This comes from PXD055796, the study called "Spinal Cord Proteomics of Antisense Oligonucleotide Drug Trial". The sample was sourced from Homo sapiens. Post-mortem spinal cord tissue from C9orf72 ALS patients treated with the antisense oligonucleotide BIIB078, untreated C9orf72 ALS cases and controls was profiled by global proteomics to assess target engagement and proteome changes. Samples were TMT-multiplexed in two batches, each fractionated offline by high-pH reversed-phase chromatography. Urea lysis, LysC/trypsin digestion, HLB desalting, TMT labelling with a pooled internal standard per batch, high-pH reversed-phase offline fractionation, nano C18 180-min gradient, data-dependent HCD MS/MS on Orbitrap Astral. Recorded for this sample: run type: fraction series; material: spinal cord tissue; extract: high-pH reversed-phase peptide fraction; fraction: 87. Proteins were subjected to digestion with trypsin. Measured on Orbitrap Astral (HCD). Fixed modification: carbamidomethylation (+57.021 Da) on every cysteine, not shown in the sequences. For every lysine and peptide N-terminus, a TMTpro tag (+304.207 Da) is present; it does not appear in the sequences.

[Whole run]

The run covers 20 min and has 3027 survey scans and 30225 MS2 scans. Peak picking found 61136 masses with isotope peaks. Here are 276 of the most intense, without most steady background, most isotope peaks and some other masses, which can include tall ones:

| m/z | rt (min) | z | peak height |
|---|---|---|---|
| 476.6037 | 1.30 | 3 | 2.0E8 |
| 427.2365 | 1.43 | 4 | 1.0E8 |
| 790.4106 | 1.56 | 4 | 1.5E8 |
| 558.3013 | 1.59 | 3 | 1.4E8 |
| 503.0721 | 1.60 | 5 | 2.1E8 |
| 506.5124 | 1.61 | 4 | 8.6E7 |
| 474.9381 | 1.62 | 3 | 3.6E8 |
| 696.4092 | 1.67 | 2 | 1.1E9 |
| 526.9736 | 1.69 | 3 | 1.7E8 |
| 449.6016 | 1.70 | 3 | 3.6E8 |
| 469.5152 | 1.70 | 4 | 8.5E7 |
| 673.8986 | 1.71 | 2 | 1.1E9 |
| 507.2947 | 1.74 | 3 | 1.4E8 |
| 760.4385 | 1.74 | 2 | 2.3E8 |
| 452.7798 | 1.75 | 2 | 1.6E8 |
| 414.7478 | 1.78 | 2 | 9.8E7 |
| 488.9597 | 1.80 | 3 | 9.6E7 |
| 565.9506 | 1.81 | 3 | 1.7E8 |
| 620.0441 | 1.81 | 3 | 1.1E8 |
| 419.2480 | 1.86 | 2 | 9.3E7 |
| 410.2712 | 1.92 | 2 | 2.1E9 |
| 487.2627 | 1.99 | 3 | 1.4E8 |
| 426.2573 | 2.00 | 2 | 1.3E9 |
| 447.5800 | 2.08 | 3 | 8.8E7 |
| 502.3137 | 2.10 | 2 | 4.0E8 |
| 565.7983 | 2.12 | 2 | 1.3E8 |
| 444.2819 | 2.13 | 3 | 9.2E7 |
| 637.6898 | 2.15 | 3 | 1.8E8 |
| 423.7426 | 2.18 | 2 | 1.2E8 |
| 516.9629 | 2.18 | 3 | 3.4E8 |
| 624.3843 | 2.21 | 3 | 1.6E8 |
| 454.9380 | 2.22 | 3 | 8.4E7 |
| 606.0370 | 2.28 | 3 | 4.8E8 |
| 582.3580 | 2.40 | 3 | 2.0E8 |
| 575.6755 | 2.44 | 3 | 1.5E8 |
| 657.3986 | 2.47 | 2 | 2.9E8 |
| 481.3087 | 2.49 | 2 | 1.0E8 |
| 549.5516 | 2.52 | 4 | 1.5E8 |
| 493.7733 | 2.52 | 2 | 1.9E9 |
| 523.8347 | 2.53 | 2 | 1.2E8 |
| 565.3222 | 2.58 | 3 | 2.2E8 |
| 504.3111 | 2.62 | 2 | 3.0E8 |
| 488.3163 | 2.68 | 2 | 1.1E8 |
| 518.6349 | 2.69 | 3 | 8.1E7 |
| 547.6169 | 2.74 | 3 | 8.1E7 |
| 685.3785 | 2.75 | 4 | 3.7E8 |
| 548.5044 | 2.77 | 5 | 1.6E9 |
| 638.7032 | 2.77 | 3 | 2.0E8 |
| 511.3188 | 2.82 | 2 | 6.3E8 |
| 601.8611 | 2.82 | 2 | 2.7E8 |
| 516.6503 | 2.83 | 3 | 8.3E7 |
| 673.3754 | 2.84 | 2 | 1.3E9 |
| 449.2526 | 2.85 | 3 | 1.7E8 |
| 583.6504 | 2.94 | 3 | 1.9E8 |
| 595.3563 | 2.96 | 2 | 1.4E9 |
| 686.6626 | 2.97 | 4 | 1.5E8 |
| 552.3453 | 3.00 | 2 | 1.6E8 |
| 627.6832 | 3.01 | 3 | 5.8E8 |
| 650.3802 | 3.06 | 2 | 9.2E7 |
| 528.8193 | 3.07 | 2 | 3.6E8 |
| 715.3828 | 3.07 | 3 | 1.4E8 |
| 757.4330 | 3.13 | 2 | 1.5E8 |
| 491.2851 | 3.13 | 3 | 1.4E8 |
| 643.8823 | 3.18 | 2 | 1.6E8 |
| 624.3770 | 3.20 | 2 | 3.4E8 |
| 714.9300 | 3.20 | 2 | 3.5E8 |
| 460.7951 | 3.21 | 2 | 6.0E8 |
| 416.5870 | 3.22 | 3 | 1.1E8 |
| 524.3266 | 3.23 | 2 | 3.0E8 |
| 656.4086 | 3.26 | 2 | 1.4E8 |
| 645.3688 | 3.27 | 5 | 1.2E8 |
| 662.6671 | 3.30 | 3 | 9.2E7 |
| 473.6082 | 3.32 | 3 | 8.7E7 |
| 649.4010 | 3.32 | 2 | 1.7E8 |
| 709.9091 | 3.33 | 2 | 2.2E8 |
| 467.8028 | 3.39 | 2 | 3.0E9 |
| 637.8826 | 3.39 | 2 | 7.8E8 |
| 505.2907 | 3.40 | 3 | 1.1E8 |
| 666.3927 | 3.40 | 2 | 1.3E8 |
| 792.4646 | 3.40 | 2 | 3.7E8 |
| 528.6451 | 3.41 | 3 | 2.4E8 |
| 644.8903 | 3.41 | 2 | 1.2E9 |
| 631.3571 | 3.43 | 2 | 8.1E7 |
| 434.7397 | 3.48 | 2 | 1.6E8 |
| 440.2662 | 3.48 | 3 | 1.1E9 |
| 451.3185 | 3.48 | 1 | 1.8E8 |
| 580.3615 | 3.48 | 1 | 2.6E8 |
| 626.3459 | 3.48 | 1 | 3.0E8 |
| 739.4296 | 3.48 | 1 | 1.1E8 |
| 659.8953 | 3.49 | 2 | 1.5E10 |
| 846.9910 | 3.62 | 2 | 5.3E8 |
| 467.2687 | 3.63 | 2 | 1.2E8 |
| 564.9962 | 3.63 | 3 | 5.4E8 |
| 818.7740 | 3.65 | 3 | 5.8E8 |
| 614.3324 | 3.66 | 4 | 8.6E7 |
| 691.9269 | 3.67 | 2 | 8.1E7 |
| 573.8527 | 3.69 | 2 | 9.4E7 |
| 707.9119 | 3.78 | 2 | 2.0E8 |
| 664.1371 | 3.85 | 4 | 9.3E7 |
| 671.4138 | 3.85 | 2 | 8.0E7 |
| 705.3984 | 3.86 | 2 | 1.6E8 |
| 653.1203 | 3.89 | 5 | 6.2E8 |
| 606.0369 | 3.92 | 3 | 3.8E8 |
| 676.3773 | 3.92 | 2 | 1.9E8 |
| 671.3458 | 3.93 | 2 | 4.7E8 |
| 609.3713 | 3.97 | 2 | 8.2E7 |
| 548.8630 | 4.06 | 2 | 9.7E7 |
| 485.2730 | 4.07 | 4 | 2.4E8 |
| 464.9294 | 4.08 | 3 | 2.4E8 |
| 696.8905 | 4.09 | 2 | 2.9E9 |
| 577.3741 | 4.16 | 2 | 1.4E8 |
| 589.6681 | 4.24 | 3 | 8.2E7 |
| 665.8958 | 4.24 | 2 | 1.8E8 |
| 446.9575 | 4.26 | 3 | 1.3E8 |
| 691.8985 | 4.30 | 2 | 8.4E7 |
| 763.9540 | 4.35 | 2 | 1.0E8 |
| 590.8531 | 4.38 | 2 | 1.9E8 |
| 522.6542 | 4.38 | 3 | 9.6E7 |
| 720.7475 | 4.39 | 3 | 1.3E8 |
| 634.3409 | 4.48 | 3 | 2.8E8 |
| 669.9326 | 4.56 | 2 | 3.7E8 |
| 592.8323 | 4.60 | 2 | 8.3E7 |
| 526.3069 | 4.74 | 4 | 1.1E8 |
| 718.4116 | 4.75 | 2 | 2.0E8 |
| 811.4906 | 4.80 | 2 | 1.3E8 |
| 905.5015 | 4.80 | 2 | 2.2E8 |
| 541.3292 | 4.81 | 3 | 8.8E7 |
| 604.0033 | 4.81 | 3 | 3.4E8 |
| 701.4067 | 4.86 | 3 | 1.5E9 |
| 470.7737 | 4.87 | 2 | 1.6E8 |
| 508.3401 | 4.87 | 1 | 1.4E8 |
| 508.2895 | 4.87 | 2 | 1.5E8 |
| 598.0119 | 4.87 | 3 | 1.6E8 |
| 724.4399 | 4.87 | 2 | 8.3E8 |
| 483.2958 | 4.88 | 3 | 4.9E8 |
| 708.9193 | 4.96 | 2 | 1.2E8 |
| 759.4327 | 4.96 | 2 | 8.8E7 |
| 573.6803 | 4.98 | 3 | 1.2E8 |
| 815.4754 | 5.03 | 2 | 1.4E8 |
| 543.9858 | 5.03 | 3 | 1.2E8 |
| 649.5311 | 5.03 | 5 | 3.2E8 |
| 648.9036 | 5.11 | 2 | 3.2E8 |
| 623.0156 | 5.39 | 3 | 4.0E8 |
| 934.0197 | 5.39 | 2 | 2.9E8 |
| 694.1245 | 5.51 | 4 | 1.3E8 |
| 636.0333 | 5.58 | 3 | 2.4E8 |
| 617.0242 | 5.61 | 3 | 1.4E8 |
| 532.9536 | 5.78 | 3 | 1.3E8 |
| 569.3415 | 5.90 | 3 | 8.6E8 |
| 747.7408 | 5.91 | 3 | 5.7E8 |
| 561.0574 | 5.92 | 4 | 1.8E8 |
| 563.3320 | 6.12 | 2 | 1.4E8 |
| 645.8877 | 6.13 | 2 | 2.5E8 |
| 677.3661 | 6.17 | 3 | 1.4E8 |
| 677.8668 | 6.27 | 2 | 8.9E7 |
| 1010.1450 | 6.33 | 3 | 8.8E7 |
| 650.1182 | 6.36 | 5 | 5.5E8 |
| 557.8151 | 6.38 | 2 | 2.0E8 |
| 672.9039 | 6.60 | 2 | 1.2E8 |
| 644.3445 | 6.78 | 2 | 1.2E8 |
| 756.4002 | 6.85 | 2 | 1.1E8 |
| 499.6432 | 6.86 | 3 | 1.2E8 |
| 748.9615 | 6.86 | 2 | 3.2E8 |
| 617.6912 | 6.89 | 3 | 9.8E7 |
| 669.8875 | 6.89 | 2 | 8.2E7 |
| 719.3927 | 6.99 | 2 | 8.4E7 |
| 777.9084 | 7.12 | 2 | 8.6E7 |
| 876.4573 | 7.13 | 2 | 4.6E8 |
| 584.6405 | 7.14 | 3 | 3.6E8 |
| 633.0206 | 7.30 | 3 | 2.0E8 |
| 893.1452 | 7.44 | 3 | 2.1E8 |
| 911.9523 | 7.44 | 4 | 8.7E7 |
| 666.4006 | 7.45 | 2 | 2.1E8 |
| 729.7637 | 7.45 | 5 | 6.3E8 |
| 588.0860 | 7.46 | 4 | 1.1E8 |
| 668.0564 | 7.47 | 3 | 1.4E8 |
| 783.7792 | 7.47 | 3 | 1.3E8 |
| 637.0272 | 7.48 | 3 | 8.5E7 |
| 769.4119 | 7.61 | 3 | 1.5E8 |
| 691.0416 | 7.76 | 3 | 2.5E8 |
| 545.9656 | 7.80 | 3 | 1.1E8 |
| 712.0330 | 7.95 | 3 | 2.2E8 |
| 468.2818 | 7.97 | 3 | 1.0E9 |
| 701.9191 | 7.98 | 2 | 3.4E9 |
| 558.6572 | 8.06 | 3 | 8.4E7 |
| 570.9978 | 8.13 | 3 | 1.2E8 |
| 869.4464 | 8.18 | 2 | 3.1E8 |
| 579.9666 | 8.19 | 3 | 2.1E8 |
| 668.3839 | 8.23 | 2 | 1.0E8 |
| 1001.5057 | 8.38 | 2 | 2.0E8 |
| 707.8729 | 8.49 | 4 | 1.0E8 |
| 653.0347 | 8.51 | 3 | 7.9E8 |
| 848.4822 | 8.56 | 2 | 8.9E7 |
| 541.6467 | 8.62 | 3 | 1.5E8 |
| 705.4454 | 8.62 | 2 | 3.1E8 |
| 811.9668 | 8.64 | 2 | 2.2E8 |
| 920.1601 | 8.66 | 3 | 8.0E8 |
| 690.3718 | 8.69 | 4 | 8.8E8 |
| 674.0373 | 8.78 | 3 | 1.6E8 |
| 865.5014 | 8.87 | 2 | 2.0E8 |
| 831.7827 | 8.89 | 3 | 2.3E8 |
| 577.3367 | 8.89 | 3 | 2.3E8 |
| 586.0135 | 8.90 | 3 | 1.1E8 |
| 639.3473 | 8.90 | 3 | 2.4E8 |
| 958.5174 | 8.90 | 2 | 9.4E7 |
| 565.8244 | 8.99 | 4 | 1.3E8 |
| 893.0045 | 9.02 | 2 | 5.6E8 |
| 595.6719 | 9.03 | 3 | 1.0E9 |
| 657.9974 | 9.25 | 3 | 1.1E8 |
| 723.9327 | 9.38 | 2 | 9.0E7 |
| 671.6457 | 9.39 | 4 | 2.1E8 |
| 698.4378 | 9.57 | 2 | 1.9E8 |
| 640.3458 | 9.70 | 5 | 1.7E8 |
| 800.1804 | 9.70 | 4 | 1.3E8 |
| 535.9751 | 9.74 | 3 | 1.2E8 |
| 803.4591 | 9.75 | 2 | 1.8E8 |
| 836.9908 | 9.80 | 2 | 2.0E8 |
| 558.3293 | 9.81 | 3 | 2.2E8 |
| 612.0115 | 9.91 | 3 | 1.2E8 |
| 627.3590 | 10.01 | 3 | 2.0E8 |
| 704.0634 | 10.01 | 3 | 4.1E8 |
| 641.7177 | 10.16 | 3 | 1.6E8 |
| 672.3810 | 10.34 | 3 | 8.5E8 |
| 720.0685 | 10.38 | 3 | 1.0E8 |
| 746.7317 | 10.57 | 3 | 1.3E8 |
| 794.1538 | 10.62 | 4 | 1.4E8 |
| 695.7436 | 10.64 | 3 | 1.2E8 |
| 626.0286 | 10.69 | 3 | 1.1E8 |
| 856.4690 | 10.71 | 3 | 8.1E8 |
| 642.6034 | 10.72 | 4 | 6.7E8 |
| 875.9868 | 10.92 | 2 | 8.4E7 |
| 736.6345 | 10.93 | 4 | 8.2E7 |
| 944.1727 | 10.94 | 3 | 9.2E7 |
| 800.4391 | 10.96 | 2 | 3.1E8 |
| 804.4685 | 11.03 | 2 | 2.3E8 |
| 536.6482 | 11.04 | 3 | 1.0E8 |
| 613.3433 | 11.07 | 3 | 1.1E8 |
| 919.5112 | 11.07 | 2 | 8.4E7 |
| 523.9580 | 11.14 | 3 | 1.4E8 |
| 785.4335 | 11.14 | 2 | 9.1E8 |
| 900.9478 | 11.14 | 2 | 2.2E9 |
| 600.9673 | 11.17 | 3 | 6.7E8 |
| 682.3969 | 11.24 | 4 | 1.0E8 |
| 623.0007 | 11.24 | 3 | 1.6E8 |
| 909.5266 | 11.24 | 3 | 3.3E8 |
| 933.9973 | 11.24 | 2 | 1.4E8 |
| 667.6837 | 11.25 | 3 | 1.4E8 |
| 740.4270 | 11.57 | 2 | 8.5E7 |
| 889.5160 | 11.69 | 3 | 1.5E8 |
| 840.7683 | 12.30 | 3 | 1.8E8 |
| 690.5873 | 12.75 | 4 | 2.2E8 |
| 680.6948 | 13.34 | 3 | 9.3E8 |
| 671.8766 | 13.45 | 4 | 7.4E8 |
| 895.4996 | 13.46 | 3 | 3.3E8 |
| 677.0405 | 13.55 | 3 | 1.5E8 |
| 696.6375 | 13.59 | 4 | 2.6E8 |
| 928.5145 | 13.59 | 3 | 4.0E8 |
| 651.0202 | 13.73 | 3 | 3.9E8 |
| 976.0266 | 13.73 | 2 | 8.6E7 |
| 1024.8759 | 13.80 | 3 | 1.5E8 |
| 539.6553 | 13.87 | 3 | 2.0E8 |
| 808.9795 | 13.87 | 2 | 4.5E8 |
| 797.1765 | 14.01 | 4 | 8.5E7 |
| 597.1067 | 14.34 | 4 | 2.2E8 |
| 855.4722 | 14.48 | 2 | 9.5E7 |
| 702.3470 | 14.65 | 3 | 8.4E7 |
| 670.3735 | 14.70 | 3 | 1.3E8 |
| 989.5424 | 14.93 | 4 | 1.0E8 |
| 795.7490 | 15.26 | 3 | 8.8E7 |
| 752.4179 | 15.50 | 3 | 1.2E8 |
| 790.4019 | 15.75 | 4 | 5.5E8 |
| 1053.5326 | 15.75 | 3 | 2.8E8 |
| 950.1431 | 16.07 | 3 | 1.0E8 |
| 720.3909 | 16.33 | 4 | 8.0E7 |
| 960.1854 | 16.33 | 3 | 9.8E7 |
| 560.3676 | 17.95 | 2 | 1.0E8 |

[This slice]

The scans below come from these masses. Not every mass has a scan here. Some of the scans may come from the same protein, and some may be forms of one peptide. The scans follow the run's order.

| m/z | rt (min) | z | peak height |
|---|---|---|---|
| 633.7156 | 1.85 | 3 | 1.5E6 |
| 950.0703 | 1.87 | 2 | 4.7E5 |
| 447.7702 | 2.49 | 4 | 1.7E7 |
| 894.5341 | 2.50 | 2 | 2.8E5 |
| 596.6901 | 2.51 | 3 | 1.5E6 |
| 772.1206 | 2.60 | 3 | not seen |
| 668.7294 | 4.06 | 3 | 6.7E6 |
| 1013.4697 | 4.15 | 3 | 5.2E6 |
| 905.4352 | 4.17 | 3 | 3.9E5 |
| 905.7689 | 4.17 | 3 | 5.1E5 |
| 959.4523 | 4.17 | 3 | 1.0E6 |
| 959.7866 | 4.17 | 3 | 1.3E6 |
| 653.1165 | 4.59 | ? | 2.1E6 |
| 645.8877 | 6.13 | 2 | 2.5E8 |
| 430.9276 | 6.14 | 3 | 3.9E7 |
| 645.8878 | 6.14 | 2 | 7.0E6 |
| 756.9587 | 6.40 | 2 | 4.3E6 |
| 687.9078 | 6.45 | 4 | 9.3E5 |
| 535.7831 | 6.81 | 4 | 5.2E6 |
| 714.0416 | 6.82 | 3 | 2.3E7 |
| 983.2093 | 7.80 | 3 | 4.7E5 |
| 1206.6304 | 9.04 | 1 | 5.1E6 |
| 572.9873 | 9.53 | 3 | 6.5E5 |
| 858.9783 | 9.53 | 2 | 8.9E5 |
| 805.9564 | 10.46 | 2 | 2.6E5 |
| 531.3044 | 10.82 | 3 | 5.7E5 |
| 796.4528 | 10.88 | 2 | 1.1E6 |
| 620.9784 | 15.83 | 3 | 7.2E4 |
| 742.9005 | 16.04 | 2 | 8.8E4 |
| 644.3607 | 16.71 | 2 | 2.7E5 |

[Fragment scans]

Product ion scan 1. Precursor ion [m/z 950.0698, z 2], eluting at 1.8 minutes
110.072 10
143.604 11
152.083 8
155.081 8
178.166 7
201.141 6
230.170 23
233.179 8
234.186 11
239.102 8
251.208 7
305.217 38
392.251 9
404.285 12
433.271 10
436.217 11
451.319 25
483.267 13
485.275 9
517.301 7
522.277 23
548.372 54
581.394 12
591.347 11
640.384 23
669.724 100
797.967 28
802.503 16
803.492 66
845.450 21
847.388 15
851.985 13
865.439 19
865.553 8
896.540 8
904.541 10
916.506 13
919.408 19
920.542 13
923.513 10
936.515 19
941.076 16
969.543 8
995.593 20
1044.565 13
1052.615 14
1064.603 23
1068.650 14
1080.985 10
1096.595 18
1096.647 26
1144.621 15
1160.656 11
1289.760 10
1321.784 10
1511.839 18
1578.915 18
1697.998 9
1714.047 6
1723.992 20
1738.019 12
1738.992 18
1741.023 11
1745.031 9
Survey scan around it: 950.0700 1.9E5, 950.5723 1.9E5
Matched peaks:
451.319: y1 +K
548.372: y2 +P
803.492: y5 +PGT
904.541: y6 +T
995.593: b3 +KEE
1096.647: b4 +T
1144.621: y8-H2O
1068.650: a4
Peptide call: KEETPGTPK - almost certain
From: Translocation protein SEC62 (SEC62, Q99442)

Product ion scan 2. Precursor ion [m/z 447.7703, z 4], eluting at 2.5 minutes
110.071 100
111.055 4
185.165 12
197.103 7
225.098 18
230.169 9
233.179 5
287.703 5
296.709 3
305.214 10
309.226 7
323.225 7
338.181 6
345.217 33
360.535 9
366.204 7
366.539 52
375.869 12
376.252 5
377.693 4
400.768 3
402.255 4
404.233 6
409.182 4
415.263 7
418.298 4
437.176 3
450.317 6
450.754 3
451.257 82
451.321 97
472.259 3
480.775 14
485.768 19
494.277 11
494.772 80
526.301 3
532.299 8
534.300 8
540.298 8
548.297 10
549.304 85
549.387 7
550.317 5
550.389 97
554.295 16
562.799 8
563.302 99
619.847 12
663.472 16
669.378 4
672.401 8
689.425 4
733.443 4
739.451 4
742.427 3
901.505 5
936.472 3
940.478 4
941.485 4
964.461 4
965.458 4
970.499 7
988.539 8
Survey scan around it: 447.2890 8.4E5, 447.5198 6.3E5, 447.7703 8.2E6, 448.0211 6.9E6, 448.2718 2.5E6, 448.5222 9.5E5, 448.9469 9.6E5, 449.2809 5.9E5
Matched peaks:
451.321: y1 +K
550.389: y2 +V
663.472: y3 +I
400.768: y4²⁺ +H
418.298: b1 +L
287.703: b2²⁺ +R
689.425: b3 +D
345.217: b3²⁺
901.505: b5 +PD
451.257: b5²⁺
988.539: b6 +S
494.772: b6²⁺
563.302: b7²⁺ +H
375.869: b7³⁺
619.847: b8²⁺ +I
669.378: b9²⁺ +V
672.401: b3-NH3
485.768: b6-H2O²⁺
554.295: b7-H2O²⁺
197.103: int(SH-CO)
225.098: int(SH)
338.181: int(SHI)
437.176: int(PDSH)
110.071: Imm-H
305.214: whole tag
Peptide call: LRDPDSHIVK - almost certain
From: KIF-binding protein (KIFBP, Q96EK5)

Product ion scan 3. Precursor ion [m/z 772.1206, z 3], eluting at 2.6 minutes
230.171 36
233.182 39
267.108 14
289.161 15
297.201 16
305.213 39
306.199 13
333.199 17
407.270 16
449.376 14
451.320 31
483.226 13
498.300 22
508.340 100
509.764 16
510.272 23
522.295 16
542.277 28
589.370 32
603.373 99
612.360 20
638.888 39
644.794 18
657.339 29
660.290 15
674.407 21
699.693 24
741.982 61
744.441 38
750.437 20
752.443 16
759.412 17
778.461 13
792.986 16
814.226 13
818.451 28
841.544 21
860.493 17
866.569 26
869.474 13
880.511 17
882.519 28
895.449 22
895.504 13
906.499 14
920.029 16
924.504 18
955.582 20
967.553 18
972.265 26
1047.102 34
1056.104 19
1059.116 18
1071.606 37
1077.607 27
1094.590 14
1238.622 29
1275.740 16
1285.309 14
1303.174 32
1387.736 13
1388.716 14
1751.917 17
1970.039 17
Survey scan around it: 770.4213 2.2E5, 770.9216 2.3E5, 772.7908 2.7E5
Matched peaks:
451.320: y1 +K
508.340: y2 +G
880.511: y5 +TNR(cit)
967.553: y6 +S
866.569: b2 +EK
498.300: b3²⁺ +E
603.373: b5²⁺ +PI
638.888: b6²⁺ +A
674.407: b7²⁺ +A
895.504: b11-NH3²⁺
305.213: whole tag
Peptide call: EKEPIAASTNR(cit)GK - about even; or EKEPIAASTN(deam)RGK - about even
From: Spectrin alpha chain, non-erythrocytic 1 (SPTAN1, Q13813)

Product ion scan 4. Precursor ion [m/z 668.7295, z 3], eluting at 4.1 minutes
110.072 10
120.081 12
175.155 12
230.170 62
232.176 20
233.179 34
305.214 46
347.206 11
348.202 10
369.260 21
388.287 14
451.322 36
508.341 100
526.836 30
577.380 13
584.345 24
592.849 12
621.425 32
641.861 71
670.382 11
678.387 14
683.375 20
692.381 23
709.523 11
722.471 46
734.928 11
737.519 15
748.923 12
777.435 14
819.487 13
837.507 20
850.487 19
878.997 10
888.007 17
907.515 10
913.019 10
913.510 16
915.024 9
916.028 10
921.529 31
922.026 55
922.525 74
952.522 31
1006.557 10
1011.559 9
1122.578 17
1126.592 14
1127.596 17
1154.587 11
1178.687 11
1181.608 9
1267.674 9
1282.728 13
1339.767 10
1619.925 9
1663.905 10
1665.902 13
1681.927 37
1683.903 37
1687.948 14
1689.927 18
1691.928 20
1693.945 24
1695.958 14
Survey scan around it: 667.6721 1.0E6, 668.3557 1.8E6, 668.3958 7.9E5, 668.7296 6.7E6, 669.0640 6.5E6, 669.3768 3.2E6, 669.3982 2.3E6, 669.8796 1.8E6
Matched peaks:
451.322: y1 +K
508.341: y2 +G
621.425: y3 +I
722.471: y4 +T
837.507: y5 +N(deam)
952.522: y6 +D
1154.587: y8 +SD
1267.674: y9 +L
737.519: b1 +K
369.260: b1²⁺
526.836: b4²⁺ +LSD
584.345: b5²⁺ +D
1282.728: b6 +N(deam)
641.861: b6²⁺
692.381: b7²⁺ +T
748.923: b8²⁺ +I
777.435: b9²⁺ +G
819.487: y5-H2O
683.375: b7-H2O²⁺
709.523: a1
305.214: whole tag
Peptide call: KLSDDN(deam)TIGK - almost certain
From: Spectrin alpha chain, non-erythrocytic 1 (SPTAN1, Q13813)

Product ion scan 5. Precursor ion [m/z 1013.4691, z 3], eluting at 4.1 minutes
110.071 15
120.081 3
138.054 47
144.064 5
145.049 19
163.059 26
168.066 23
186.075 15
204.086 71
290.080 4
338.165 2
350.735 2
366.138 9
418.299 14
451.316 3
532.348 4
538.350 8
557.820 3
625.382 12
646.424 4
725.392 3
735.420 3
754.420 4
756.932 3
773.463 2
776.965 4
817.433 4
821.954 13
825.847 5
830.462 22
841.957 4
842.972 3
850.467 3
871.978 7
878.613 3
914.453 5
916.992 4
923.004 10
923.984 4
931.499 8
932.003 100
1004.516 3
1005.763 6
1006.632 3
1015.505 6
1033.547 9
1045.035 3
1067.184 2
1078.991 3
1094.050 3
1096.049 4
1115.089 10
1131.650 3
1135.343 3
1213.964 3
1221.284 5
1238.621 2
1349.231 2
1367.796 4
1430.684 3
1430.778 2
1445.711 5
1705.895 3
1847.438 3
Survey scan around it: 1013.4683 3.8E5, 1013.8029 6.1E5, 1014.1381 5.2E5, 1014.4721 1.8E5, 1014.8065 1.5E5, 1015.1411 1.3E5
Matched peaks:
451.316: y1 +K
538.350: y2 +S
625.382: y3 +S
754.420: y4 +E
914.453: y5 +C
1015.505: y6 +T
418.299: b1 +L
532.348: b2 +N
138.054: HexNAc fragment oxonium
144.064: HexNAc fragment oxonium
168.066: HexNAc-2H2O oxonium
186.075: HexNAc-H2O oxonium
204.086: HexNAc oxonium
366.138: HexHexNAc oxonium
830.462: Y0²⁺
932.003: Y1²⁺
1033.547: Y2²⁺
290.080: int(CE)
Peptide call: LN(HexNAc2Hex6)ITCESSK - highly likely
From: Anoctamin-6 (ANO6, Q4KMQ2)

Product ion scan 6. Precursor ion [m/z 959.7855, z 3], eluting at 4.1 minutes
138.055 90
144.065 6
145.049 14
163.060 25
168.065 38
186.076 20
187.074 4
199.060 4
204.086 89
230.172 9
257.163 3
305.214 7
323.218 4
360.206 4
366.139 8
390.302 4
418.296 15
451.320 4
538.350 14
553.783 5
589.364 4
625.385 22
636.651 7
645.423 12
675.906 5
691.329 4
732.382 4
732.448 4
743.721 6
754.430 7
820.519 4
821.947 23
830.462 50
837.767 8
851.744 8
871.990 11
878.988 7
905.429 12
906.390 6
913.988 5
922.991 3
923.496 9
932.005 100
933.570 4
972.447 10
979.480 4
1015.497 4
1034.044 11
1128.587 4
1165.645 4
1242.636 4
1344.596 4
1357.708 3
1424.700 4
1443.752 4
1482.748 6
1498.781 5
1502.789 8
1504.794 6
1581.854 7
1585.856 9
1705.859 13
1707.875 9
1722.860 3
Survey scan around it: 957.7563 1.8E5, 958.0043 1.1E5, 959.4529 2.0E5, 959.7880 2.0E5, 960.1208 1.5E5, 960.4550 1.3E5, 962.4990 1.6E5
Matched peaks:
451.320: y1 +K
538.350: y2 +S
625.385: y3 +S
754.430: y4 +E
1015.497: y6 +TC
1128.587: y7 +I
1242.636: y8 +N
418.296: b1 +L
645.423: b3 +NI
390.302: a1
138.055: HexNAc fragment oxonium
144.065: HexNAc fragment oxonium
168.065: HexNAc-2H2O oxonium
186.076: HexNAc-H2O oxonium
204.086: HexNAc oxonium
366.139: HexHexNAc oxonium
830.462: Y0²⁺
932.005: Y1²⁺
305.214: whole tag
Peptide call: LN(HexNAc2Hex5)ITCESSK selected as M+1 - highly likely
From: Anoctamin-6 (ANO6, Q4KMQ2)

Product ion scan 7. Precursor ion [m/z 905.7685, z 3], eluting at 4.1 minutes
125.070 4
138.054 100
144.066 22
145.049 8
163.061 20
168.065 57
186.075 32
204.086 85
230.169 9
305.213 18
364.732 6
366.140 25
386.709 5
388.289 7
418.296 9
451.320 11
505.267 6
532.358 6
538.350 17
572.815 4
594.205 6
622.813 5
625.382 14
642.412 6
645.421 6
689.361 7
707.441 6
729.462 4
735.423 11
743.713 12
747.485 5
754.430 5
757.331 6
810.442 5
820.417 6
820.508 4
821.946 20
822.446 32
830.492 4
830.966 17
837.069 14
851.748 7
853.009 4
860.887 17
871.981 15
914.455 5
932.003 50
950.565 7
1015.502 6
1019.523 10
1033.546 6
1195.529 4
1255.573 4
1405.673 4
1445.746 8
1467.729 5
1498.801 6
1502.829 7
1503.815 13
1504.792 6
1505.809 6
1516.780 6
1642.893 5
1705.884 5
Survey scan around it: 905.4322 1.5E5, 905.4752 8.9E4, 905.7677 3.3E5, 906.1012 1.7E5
Matched peaks:
451.320: y1 +K
538.350: y2 +S
625.382: y3 +S
754.430: y4 +E
914.455: y5 +C
1015.502: y6 +T
418.296: b1 +L
645.421: b3 +NI
138.054: HexNAc fragment oxonium
144.066: HexNAc fragment oxonium
168.065: HexNAc-2H2O oxonium
186.075: HexNAc-H2O oxonium
204.086: HexNAc oxonium
366.140: HexHexNAc oxonium
689.361: Y2³⁺
932.003: Y1²⁺
1033.546: Y2²⁺
305.213: whole tag
Peptide call: LN(HexNAc2Hex4)ITCESSK selected as M+1 - highly likely
From: Anoctamin-6 (ANO6, Q4KMQ2)

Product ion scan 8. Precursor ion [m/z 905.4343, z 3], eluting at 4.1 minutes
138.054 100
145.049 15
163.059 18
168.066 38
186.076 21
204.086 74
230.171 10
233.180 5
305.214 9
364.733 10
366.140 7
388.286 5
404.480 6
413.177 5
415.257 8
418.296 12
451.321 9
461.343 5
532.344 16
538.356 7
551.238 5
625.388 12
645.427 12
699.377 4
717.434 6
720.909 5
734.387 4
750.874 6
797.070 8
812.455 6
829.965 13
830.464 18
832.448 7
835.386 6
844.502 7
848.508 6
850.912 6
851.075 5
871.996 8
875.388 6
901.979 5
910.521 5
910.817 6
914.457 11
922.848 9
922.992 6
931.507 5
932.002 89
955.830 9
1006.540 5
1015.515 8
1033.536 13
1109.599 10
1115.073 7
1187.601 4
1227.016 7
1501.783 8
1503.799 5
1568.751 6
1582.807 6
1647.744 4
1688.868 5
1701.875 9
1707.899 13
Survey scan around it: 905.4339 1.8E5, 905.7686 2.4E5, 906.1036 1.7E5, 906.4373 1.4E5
Matched peaks:
451.321: y1 +K
538.356: y2 +S
625.388: y3 +S
914.457: y5 +CE
1015.515: y6 +T
418.296: b1 +L
532.344: b2 +N
645.427: b3 +I
138.054: HexNAc fragment oxonium
168.066: HexNAc-2H2O oxonium
186.076: HexNAc-H2O oxonium
204.086: HexNAc oxonium
366.140: HexHexNAc oxonium
830.464: Y0²⁺
932.002: Y1²⁺
1033.536: Y2²⁺
305.214: whole tag
Peptide call: LN(HexNAc2Hex4)ITCESSK - highly likely
From: Anoctamin-6 (ANO6, Q4KMQ2)

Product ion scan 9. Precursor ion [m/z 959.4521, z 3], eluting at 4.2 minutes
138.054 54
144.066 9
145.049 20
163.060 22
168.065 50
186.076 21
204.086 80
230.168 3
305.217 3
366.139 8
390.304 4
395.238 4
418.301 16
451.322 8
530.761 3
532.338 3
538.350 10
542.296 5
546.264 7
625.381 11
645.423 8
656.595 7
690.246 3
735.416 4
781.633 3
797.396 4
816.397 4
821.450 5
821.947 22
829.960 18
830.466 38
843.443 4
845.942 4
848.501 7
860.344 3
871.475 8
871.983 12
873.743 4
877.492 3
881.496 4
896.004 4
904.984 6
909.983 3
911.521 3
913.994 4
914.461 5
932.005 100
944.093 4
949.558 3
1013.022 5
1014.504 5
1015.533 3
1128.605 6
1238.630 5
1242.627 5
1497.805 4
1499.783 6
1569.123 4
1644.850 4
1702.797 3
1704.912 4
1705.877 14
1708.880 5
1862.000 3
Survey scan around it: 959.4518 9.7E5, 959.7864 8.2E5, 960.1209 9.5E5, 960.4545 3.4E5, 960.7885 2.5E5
Matched peaks:
451.322: y1 +K
538.350: y2 +S
625.381: y3 +S
914.461: y5 +CE
1128.605: y7 +IT
1242.627: y8 +N
418.301: b1 +L
532.338: b2 +N
645.423: b3 +I
390.304: a1
138.054: HexNAc fragment oxonium
144.066: HexNAc fragment oxonium
168.065: HexNAc-2H2O oxonium
186.076: HexNAc-H2O oxonium
204.086: HexNAc oxonium
366.139: HexHexNAc oxonium
797.396: Y4³⁺
830.466: Y0²⁺
932.005: Y1²⁺
Peptide call: LN(HexNAc2Hex5)ITCESSK - highly likely
From: Anoctamin-6 (ANO6, Q4KMQ2)

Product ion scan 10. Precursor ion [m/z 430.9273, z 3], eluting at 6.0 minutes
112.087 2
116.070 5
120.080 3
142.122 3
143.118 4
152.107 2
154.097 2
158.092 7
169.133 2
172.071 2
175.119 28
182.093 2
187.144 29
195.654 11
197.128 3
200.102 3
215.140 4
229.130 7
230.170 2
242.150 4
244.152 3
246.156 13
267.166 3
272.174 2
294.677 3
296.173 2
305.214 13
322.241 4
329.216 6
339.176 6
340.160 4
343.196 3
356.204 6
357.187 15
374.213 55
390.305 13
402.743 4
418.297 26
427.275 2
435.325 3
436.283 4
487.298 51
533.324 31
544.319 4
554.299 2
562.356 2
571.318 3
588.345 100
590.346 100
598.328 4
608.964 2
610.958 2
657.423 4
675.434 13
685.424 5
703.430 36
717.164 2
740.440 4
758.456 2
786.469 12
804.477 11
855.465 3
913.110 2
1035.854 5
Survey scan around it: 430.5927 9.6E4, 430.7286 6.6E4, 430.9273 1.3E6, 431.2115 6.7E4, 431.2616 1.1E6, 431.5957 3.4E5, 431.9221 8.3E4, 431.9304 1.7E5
Matched peaks:
175.119: y1 +R
246.156: y2 +A
374.213: y3 +Q
487.298: y4 +I
244.152: y4²⁺
588.345: y5 +T
294.677: y5²⁺
758.456: y7 +GI
418.297: b1 +I
533.324: b2 +D
590.346: b3 +G
703.430: b4 +I
804.477: b5 +T
158.092: y1-NH3
229.130: y2-NH3
356.204: y3-H2O
357.187: y3-NH3
571.318: y5-NH3
740.440: y7-H2O
855.465: y8-H2O
685.424: b4-H2O
786.469: b5-H2O
390.305: a1
562.356: a3
675.434: a4
187.144: int(IT-CO)
197.128: int(IT-H2O)
200.102: int(QA)
215.140: int(IT)
242.150: int(IQ)
343.196: int(TIQ)
112.087: Imm-R-NH3
305.214: whole tag
Peptide call: IDGITIQAR - almost certain
From: Spectrin alpha chain, non-erythrocytic 1 (SPTAN1, Q13813)

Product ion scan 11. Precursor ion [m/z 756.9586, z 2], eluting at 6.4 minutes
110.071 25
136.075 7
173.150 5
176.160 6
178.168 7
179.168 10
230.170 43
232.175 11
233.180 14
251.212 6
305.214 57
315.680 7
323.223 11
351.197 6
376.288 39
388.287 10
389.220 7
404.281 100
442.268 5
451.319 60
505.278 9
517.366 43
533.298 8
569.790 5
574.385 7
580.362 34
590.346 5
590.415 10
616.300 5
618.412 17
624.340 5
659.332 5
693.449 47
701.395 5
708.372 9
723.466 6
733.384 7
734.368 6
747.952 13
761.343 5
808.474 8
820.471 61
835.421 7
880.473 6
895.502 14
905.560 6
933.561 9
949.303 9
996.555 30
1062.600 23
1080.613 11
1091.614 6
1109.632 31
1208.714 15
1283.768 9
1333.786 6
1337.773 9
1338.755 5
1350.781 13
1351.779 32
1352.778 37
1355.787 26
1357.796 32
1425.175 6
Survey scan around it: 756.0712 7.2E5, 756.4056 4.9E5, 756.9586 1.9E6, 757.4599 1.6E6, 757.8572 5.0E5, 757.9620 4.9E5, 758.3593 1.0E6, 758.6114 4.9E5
Matched peaks:
451.319: y1 +K
580.362: y2 +E
693.449: y3 +I
808.474: y4 +D
895.502: y5 +S
996.555: y6 +T
1109.632: y7 +L
404.281: b1 +V
517.366: b2 +L
618.412: b3 +T
820.471: b5 +SD
933.561: b6 +I
1062.600: b7 +E
1091.614: y7-H2O
376.288: a1
590.415: a3
905.560: a6
747.952: p-H2O²⁺
305.214: whole tag
Peptide call: VLTSDIEK - almost certain
From: NADP-dependent malic enzyme (ME1, P48163)

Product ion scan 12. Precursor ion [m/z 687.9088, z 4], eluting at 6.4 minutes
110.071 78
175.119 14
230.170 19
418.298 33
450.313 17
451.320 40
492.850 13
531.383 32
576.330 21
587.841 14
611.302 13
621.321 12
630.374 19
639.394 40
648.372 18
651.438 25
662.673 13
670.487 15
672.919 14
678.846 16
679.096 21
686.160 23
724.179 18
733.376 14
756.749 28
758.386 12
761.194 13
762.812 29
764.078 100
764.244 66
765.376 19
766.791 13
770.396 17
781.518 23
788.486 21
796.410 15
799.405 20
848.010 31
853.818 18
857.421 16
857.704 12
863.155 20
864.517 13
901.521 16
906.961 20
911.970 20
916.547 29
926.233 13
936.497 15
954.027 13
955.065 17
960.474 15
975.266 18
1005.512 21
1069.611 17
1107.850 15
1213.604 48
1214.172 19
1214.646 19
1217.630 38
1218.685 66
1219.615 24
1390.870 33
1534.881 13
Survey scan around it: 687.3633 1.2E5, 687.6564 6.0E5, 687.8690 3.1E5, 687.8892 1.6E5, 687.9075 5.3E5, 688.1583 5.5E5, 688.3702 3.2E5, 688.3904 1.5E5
Matched peaks:
451.320: y1 +K
848.010: y9²⁺
418.298: b1 +L
531.383: b2 +I
788.486: b4 +QE
916.547: b5 +Q
110.071: Imm-H
Peptide call: LIQEQHPEEELIKTK selected as M+1 - more likely than not
From: Spectrin alpha chain, non-erythrocytic 1 (SPTAN1, Q13813), if the peptide is right

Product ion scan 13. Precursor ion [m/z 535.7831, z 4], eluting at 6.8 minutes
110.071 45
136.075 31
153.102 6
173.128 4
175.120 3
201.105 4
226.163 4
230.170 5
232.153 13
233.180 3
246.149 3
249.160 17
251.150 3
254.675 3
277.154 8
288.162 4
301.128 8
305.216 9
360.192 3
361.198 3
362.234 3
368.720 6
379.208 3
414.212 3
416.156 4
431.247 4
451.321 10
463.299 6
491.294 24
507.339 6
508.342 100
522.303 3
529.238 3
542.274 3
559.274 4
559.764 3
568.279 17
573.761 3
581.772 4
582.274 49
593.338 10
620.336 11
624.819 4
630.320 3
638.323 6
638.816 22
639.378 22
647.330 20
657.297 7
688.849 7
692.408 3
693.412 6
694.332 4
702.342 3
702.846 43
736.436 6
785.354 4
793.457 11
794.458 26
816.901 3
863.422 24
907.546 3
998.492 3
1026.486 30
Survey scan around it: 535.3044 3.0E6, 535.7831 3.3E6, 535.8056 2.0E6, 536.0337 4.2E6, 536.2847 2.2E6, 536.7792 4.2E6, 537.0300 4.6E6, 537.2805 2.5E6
Matched peaks:
451.321: y1 +K
226.163: y1²⁺
508.342: y2 +G
254.675: y2²⁺
639.378: y3 +M
736.436: y4 +P
368.720: y4²⁺
491.294: b1 +W
620.336: b2 +E
863.422: b4 +QD
1026.486: b5 +Y
582.274: b6²⁺ +H
638.816: b7²⁺ +L
702.846: b8²⁺ +Q
816.901: b10²⁺ +PM
573.761: b6-NH3²⁺
694.332: b8-NH3²⁺
463.299: a1
998.492: a5
251.150: int(HL)
301.128: int(YH)
379.208: int(HLQ)
414.212: int(YHL)
416.156: int(DYH)
529.238: int(DYHL)
542.274: int(YHLQ)
110.071: Imm-H
136.075: Imm-Y
305.216: whole tag
Peptide call: WEQDYHLQPMGK - almost certain
From: Anoctamin-6 (ANO6, Q4KMQ2)

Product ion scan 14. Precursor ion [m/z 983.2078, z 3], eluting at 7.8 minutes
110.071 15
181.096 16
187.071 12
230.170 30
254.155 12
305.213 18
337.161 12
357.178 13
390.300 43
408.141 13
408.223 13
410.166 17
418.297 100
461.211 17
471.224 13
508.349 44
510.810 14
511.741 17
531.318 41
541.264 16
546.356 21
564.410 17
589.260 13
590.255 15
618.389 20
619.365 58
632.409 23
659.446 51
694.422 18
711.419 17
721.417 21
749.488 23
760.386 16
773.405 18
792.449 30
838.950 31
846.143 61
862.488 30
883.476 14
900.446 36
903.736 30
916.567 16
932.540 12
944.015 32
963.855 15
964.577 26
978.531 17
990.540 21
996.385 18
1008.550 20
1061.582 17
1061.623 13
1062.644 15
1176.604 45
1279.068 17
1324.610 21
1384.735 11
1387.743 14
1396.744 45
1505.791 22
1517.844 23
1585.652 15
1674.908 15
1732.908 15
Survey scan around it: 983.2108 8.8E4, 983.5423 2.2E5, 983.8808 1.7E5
Matched peaks:
508.349: y2 +GK
749.488: y4 +LQ
964.577: y6 +TN
1061.623: y7 +P
531.318: y7²⁺
1008.550: y12²⁺
418.297: b1 +L
546.356: b2 +Q
659.446: b3 +I
932.540: b6 +ASD
1061.582: b7 +E
1176.604: b8 +N(deam)
944.015: b11²⁺ +YKD
618.389: y3-H2O
619.365: y3-NH3
390.300: a1
408.141: int(EN(deam)Y)
305.213: whole tag
Peptide call: LQIASDEN(deam)YKDPTNLQGK - almost certain
From: Spectrin alpha chain, non-erythrocytic 1 (SPTAN1, Q13813)

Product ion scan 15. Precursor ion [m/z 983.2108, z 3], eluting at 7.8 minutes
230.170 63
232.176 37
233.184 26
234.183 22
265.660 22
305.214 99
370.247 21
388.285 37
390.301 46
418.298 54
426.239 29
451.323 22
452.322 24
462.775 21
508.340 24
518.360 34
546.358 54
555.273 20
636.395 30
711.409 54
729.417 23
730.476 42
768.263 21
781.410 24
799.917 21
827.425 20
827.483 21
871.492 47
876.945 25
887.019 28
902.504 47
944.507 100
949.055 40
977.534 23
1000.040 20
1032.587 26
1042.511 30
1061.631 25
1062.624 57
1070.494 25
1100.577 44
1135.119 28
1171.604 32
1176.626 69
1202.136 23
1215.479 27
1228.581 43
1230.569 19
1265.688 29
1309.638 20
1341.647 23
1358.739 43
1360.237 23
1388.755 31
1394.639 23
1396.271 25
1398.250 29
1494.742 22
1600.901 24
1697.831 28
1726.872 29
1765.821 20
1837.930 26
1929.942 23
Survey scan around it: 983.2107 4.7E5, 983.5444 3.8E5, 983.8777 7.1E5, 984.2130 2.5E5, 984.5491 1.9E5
The same precursor as scan 14 and at about the same time. Recurring here: scan 14's b1, b2, b8, y2 and y7.
Matched peaks:
451.323: y1 +K
508.340: y2 +G
636.395: y3 +Q
1061.631: y7
1265.688: y17²⁺
418.298: b1 +L
546.358: b2 +Q
730.476: b4 +IA
1176.626: b8
1000.040: y12-NH3²⁺
1100.577: y14-H2O²⁺
390.301: a1
518.360: a2
977.534: p-NH3³⁺
305.214: whole tag
Peptide call: LQIASDEN(deam)YKDPTNLQGK - about even; or LQIASDENYKDPTN(deam)LQGK - less likely
From: Spectrin alpha chain, non-erythrocytic 1 (SPTAN1, Q13813), if the peptide is right

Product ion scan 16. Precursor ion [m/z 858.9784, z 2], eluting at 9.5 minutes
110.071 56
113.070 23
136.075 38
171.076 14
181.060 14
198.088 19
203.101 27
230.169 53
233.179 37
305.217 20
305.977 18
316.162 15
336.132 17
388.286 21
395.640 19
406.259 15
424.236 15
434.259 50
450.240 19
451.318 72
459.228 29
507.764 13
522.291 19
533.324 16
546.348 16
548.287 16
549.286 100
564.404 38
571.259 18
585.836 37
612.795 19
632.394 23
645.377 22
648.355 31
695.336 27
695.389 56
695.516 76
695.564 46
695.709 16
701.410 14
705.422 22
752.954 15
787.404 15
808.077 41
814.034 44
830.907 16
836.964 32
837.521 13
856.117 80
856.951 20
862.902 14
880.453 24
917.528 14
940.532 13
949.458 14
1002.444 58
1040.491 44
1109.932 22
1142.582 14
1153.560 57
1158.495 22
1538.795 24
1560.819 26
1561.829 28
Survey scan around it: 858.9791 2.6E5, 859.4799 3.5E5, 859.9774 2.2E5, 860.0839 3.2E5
Matched peaks:
451.318: y1 +K
564.404: y2 +I
837.521: y4 +CL
434.259: b1 +E
549.286: b2 +D
648.355: b3 +V
1153.560: b7
406.259: a1
305.217: whole tag
Peptide call: EDVMTCLIK - almost certain
From: 4'-phosphopantetheine phosphatase (PANK4, Q9NVE7)

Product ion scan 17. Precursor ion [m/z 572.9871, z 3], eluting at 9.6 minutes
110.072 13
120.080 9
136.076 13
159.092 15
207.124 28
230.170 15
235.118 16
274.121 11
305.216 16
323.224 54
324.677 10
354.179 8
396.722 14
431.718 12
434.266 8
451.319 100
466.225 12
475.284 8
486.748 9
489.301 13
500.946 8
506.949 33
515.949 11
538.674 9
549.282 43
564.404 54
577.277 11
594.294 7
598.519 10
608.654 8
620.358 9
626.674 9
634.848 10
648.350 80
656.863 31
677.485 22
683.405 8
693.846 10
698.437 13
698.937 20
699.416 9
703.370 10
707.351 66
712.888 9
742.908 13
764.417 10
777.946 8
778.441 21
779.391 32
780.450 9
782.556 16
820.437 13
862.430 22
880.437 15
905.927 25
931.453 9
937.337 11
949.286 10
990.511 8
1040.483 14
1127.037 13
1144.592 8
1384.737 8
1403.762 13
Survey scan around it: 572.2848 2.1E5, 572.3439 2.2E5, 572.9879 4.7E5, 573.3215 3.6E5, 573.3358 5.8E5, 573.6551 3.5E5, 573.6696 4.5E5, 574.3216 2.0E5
Same neutral mass as scan 16, at another charge and at about the same time. Recurring here: that scan's b2, b3, y1 and y2.
Matched peaks:
451.319: y1 +K
564.404: y2 +I
677.485: y3 +L
549.282: b2 +ED
648.350: b3 +V
779.391: b4 +M
880.437: b5 +T
862.430: b5-H2O
620.358: a3
305.216: whole tag
Peptide call: EDVMTCLIK - almost certain
From: 4'-phosphopantetheine phosphatase (PANK4, Q9NVE7)

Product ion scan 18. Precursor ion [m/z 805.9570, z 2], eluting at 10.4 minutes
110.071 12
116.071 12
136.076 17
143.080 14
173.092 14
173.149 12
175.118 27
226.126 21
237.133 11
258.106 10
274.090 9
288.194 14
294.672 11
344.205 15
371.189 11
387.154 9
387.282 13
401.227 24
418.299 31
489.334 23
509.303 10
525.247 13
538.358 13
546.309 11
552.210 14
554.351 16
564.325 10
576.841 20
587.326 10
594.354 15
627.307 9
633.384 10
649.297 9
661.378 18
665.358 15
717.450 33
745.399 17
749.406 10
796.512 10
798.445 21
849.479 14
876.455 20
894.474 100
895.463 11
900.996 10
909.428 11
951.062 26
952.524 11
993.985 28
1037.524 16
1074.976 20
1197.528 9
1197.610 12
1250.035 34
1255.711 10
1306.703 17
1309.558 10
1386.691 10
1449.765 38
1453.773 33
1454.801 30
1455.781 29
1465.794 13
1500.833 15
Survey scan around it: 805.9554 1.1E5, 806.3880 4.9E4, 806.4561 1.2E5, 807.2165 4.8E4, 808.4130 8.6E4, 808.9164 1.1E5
Matched peaks: nothing assigned
Peptide call: none found

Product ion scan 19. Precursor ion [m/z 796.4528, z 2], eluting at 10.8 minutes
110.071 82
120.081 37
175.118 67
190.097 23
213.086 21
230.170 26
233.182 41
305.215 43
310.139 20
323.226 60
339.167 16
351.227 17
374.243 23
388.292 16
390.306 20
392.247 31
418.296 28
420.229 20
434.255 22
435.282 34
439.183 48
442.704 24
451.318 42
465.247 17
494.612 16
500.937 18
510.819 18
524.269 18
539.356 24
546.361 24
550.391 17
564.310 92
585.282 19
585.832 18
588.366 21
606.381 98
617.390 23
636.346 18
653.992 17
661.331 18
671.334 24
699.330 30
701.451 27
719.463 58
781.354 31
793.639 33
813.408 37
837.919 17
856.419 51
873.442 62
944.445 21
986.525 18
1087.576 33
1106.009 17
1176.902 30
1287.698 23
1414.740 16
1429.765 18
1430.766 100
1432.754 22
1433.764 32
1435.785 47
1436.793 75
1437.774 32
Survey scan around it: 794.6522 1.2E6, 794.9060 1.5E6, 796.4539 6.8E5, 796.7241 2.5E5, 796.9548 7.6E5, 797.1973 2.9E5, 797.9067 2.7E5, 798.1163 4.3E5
Matched peaks:
175.118: y1 +R
564.310: y4 +EIF
873.442: y7 +PPD
986.525: y8 +L
1087.576: y9 +T
392.247: b1 +S
606.381: b3 +IT
719.463: b4 +L
661.331: y5-H2O
856.419: y7-NH3
588.366: b3-H2O
701.451: b4-H2O
310.139: int(PPD)
439.183: int(PPDE)
699.330: int(PPDEIF)
120.081: Imm-F
305.215: whole tag
Peptide call: SITLPPDEIFR - almost certain
From: 4'-phosphopantetheine phosphatase (PANK4, Q9NVE7)

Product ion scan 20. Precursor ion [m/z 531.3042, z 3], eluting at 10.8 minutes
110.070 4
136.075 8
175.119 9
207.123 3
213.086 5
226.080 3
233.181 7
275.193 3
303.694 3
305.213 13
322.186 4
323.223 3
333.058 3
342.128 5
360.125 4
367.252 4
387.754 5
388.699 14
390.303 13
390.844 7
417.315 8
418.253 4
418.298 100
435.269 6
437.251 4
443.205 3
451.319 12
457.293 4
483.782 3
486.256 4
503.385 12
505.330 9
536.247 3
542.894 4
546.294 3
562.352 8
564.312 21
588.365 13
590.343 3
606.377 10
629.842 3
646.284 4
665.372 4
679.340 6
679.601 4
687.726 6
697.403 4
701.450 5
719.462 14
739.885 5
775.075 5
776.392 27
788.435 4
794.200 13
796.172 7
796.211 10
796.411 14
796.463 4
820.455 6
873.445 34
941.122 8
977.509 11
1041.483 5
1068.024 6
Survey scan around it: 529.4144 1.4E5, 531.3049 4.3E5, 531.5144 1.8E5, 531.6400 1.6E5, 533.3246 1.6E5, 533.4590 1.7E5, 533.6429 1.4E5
The same neutral mass as scan 19, at another charge and at about the same time. Recurring here: scan 19's b3, b4, y1, y4 and y7.
Matched peaks:
175.119: y1 +R
322.186: y2 +F
435.269: y3 +I
564.312: y4 +E
679.340: y5 +D
776.392: y6 +P
388.699: y6²⁺
873.445: y7 +P
505.330: b2 +SI
606.377: b3 +T
719.462: b4 +L
588.365: b3-H2O
701.450: b4-H2O
342.128: int(PDE)
305.213: whole tag
Peptide call: SITLPPDEIFR - almost certain
From: 4'-phosphopantetheine phosphatase (PANK4, Q9NVE7)

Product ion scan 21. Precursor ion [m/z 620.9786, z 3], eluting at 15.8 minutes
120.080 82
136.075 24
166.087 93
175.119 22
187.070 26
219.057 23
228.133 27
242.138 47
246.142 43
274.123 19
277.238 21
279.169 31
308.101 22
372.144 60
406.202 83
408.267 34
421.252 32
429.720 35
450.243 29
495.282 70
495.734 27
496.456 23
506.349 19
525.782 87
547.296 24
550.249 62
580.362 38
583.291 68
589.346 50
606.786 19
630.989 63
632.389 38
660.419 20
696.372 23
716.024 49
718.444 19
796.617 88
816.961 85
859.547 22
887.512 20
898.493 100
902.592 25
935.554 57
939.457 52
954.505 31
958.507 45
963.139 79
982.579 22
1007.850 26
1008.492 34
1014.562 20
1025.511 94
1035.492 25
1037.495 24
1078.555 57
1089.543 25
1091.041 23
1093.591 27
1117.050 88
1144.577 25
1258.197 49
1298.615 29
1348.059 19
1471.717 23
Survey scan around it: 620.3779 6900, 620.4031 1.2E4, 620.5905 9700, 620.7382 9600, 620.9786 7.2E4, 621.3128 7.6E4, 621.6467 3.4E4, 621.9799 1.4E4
Matched peaks:
166.087: y1 +F
279.169: y2 +L
583.291: b2 +M(ox)M
696.372: b3 +L
939.457: b5 +DQ
1035.492: b6-CH4SO
120.080: Imm-F
Peptide call: M(ox)MLDQCLELQLF - less likely; or MM(ox)LDQCLELQLF - less likely
From: Spectrin alpha chain, non-erythrocytic 1 (SPTAN1, Q13813), if the peptide is right

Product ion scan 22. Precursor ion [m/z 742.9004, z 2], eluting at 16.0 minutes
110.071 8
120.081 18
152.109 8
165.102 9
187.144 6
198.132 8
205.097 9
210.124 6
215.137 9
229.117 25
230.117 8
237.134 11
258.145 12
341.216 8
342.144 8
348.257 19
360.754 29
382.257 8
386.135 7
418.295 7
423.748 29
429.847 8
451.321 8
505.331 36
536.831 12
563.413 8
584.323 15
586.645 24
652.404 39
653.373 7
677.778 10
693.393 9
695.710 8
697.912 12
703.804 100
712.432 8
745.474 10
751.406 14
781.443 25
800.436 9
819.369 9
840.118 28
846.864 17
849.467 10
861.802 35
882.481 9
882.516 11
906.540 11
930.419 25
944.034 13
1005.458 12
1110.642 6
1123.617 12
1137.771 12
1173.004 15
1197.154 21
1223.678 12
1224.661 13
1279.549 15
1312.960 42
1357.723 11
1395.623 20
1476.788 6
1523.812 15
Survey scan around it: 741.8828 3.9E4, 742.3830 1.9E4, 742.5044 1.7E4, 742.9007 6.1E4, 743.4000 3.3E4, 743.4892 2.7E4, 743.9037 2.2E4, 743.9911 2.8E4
Matched peaks:
205.097: y1 +W
505.331: b2 +TV
652.404: b3 +F
781.443: b4 +E
882.481: b5 +T
1223.678: b8 +LDI
120.081: Imm-F
Peptide call: TVFETLDIGW - more likely than not
From: V-type proton ATPase subunit B, brain isoform (ATP6V1B2, P21281), if the peptide is right

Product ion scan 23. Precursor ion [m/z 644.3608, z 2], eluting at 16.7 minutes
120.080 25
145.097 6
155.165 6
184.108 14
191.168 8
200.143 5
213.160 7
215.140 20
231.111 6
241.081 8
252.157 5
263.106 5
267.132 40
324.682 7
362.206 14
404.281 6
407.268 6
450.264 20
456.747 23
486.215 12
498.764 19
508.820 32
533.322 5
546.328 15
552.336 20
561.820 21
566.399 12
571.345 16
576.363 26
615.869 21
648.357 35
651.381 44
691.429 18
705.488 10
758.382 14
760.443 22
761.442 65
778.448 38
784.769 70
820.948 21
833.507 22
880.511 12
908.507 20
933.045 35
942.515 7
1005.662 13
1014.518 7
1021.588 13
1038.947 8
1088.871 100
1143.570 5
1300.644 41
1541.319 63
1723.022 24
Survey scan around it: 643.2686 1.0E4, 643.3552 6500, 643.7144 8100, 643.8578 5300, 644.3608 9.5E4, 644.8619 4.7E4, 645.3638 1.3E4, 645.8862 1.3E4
Matched peaks:
267.132: y2 +TF
404.281: b1 +V
533.322: b2 +E
648.357: b3 +D
761.442: b4 +L
908.507: b5 +F
1021.588: b6 +L
362.206: y3-H2O
880.511: a5
120.080: Imm-F
Peptide call: VEDLFLTF - almost certain
From: Spectrin alpha chain, non-erythrocytic 1 (SPTAN1, Q13813)

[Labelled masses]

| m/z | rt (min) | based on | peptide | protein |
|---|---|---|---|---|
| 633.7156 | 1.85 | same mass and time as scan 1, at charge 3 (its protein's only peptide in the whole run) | KEETPGTPK | SEC62 (rests on one peptide) |
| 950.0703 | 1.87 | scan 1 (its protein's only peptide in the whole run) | KEETPGTPK | SEC62 (rests on one peptide) |
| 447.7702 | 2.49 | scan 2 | LRDPDSHIVK | KIFBP |
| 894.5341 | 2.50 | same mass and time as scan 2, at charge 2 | LRDPDSHIVK | KIFBP |
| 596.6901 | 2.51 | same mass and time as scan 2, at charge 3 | LRDPDSHIVK | KIFBP |
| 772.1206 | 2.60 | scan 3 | EKEPIAASTNR(cit)GK (site uncertain) | SPTAN1 |
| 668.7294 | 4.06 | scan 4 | KLSDDN(deam)TIGK | SPTAN1 |
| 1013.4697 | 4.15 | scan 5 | LN(HexNAc2Hex6)ITCESSK | ANO6 |
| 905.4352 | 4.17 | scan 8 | LN(HexNAc2Hex4)ITCESSK | ANO6 |
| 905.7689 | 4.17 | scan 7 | LN(HexNAc2Hex4)ITCESSK selected as M+1 | ANO6 |
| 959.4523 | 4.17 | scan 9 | LN(HexNAc2Hex5)ITCESSK | ANO6 |
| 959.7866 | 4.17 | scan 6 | LN(HexNAc2Hex5)ITCESSK selected as M+1 | ANO6 |
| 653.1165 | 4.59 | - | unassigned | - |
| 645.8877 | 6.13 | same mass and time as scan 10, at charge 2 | IDGITIQAR | SPTAN1 |
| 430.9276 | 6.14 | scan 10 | IDGITIQAR | SPTAN1 |
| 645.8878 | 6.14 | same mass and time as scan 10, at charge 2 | IDGITIQAR | SPTAN1 |
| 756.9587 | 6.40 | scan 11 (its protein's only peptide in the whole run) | VLTSDIEK | ME1 (rests on one peptide) |
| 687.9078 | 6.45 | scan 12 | LIQEQHPEEELIKTK selected as M+1 (uncertain) | SPTAN1, if the peptide is right |
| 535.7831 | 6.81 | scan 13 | WEQDYHLQPMGK | ANO6 |
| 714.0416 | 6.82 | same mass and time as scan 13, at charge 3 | WEQDYHLQPMGK | ANO6 |
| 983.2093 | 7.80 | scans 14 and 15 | LQIASDEN(deam)YKDPTNLQGK | SPTAN1 |
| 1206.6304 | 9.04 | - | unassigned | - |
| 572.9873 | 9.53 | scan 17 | EDVMTCLIK | PANK4 |
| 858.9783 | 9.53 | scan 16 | EDVMTCLIK | PANK4 |
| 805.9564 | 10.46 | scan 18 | unassigned | - |
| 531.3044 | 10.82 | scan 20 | SITLPPDEIFR | PANK4 |
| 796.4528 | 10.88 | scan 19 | SITLPPDEIFR | PANK4 |
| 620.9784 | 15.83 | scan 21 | M(ox)MLDQCLELQLF (only a guess) | SPTAN1, if the peptide is right |
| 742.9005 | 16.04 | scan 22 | TVFETLDIGW (uncertain) | ATP6V1B2, if the peptide is right |
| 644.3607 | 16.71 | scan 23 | VEDLFLTF | SPTAN1 |

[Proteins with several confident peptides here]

- Scans 3, 4, 10, 14 and 23: 5 peptides of Spectrin alpha chain, non-erythrocytic 1 (SPTAN1, Q13813). These scans cover residues 64-81, 734-742, 802-814, 1829-1838 and 2089-2096 of its 2472 residues. Scans 12, 15 and 21 may belong here too.
- Scans 5, 6, 7, 8, 9 and 13: 2 peptides of Anoctamin-6 (ANO6, Q4KMQ2). These scans cover residues 360-368 and 649-660 of its 910 residues.
- Scans 16, 17, 19 and 20: 2 peptides of 4'-phosphopantetheine phosphatase (PANK4, Q9NVE7). These scans cover residues 19-29 and 145-153 of its 773 residues.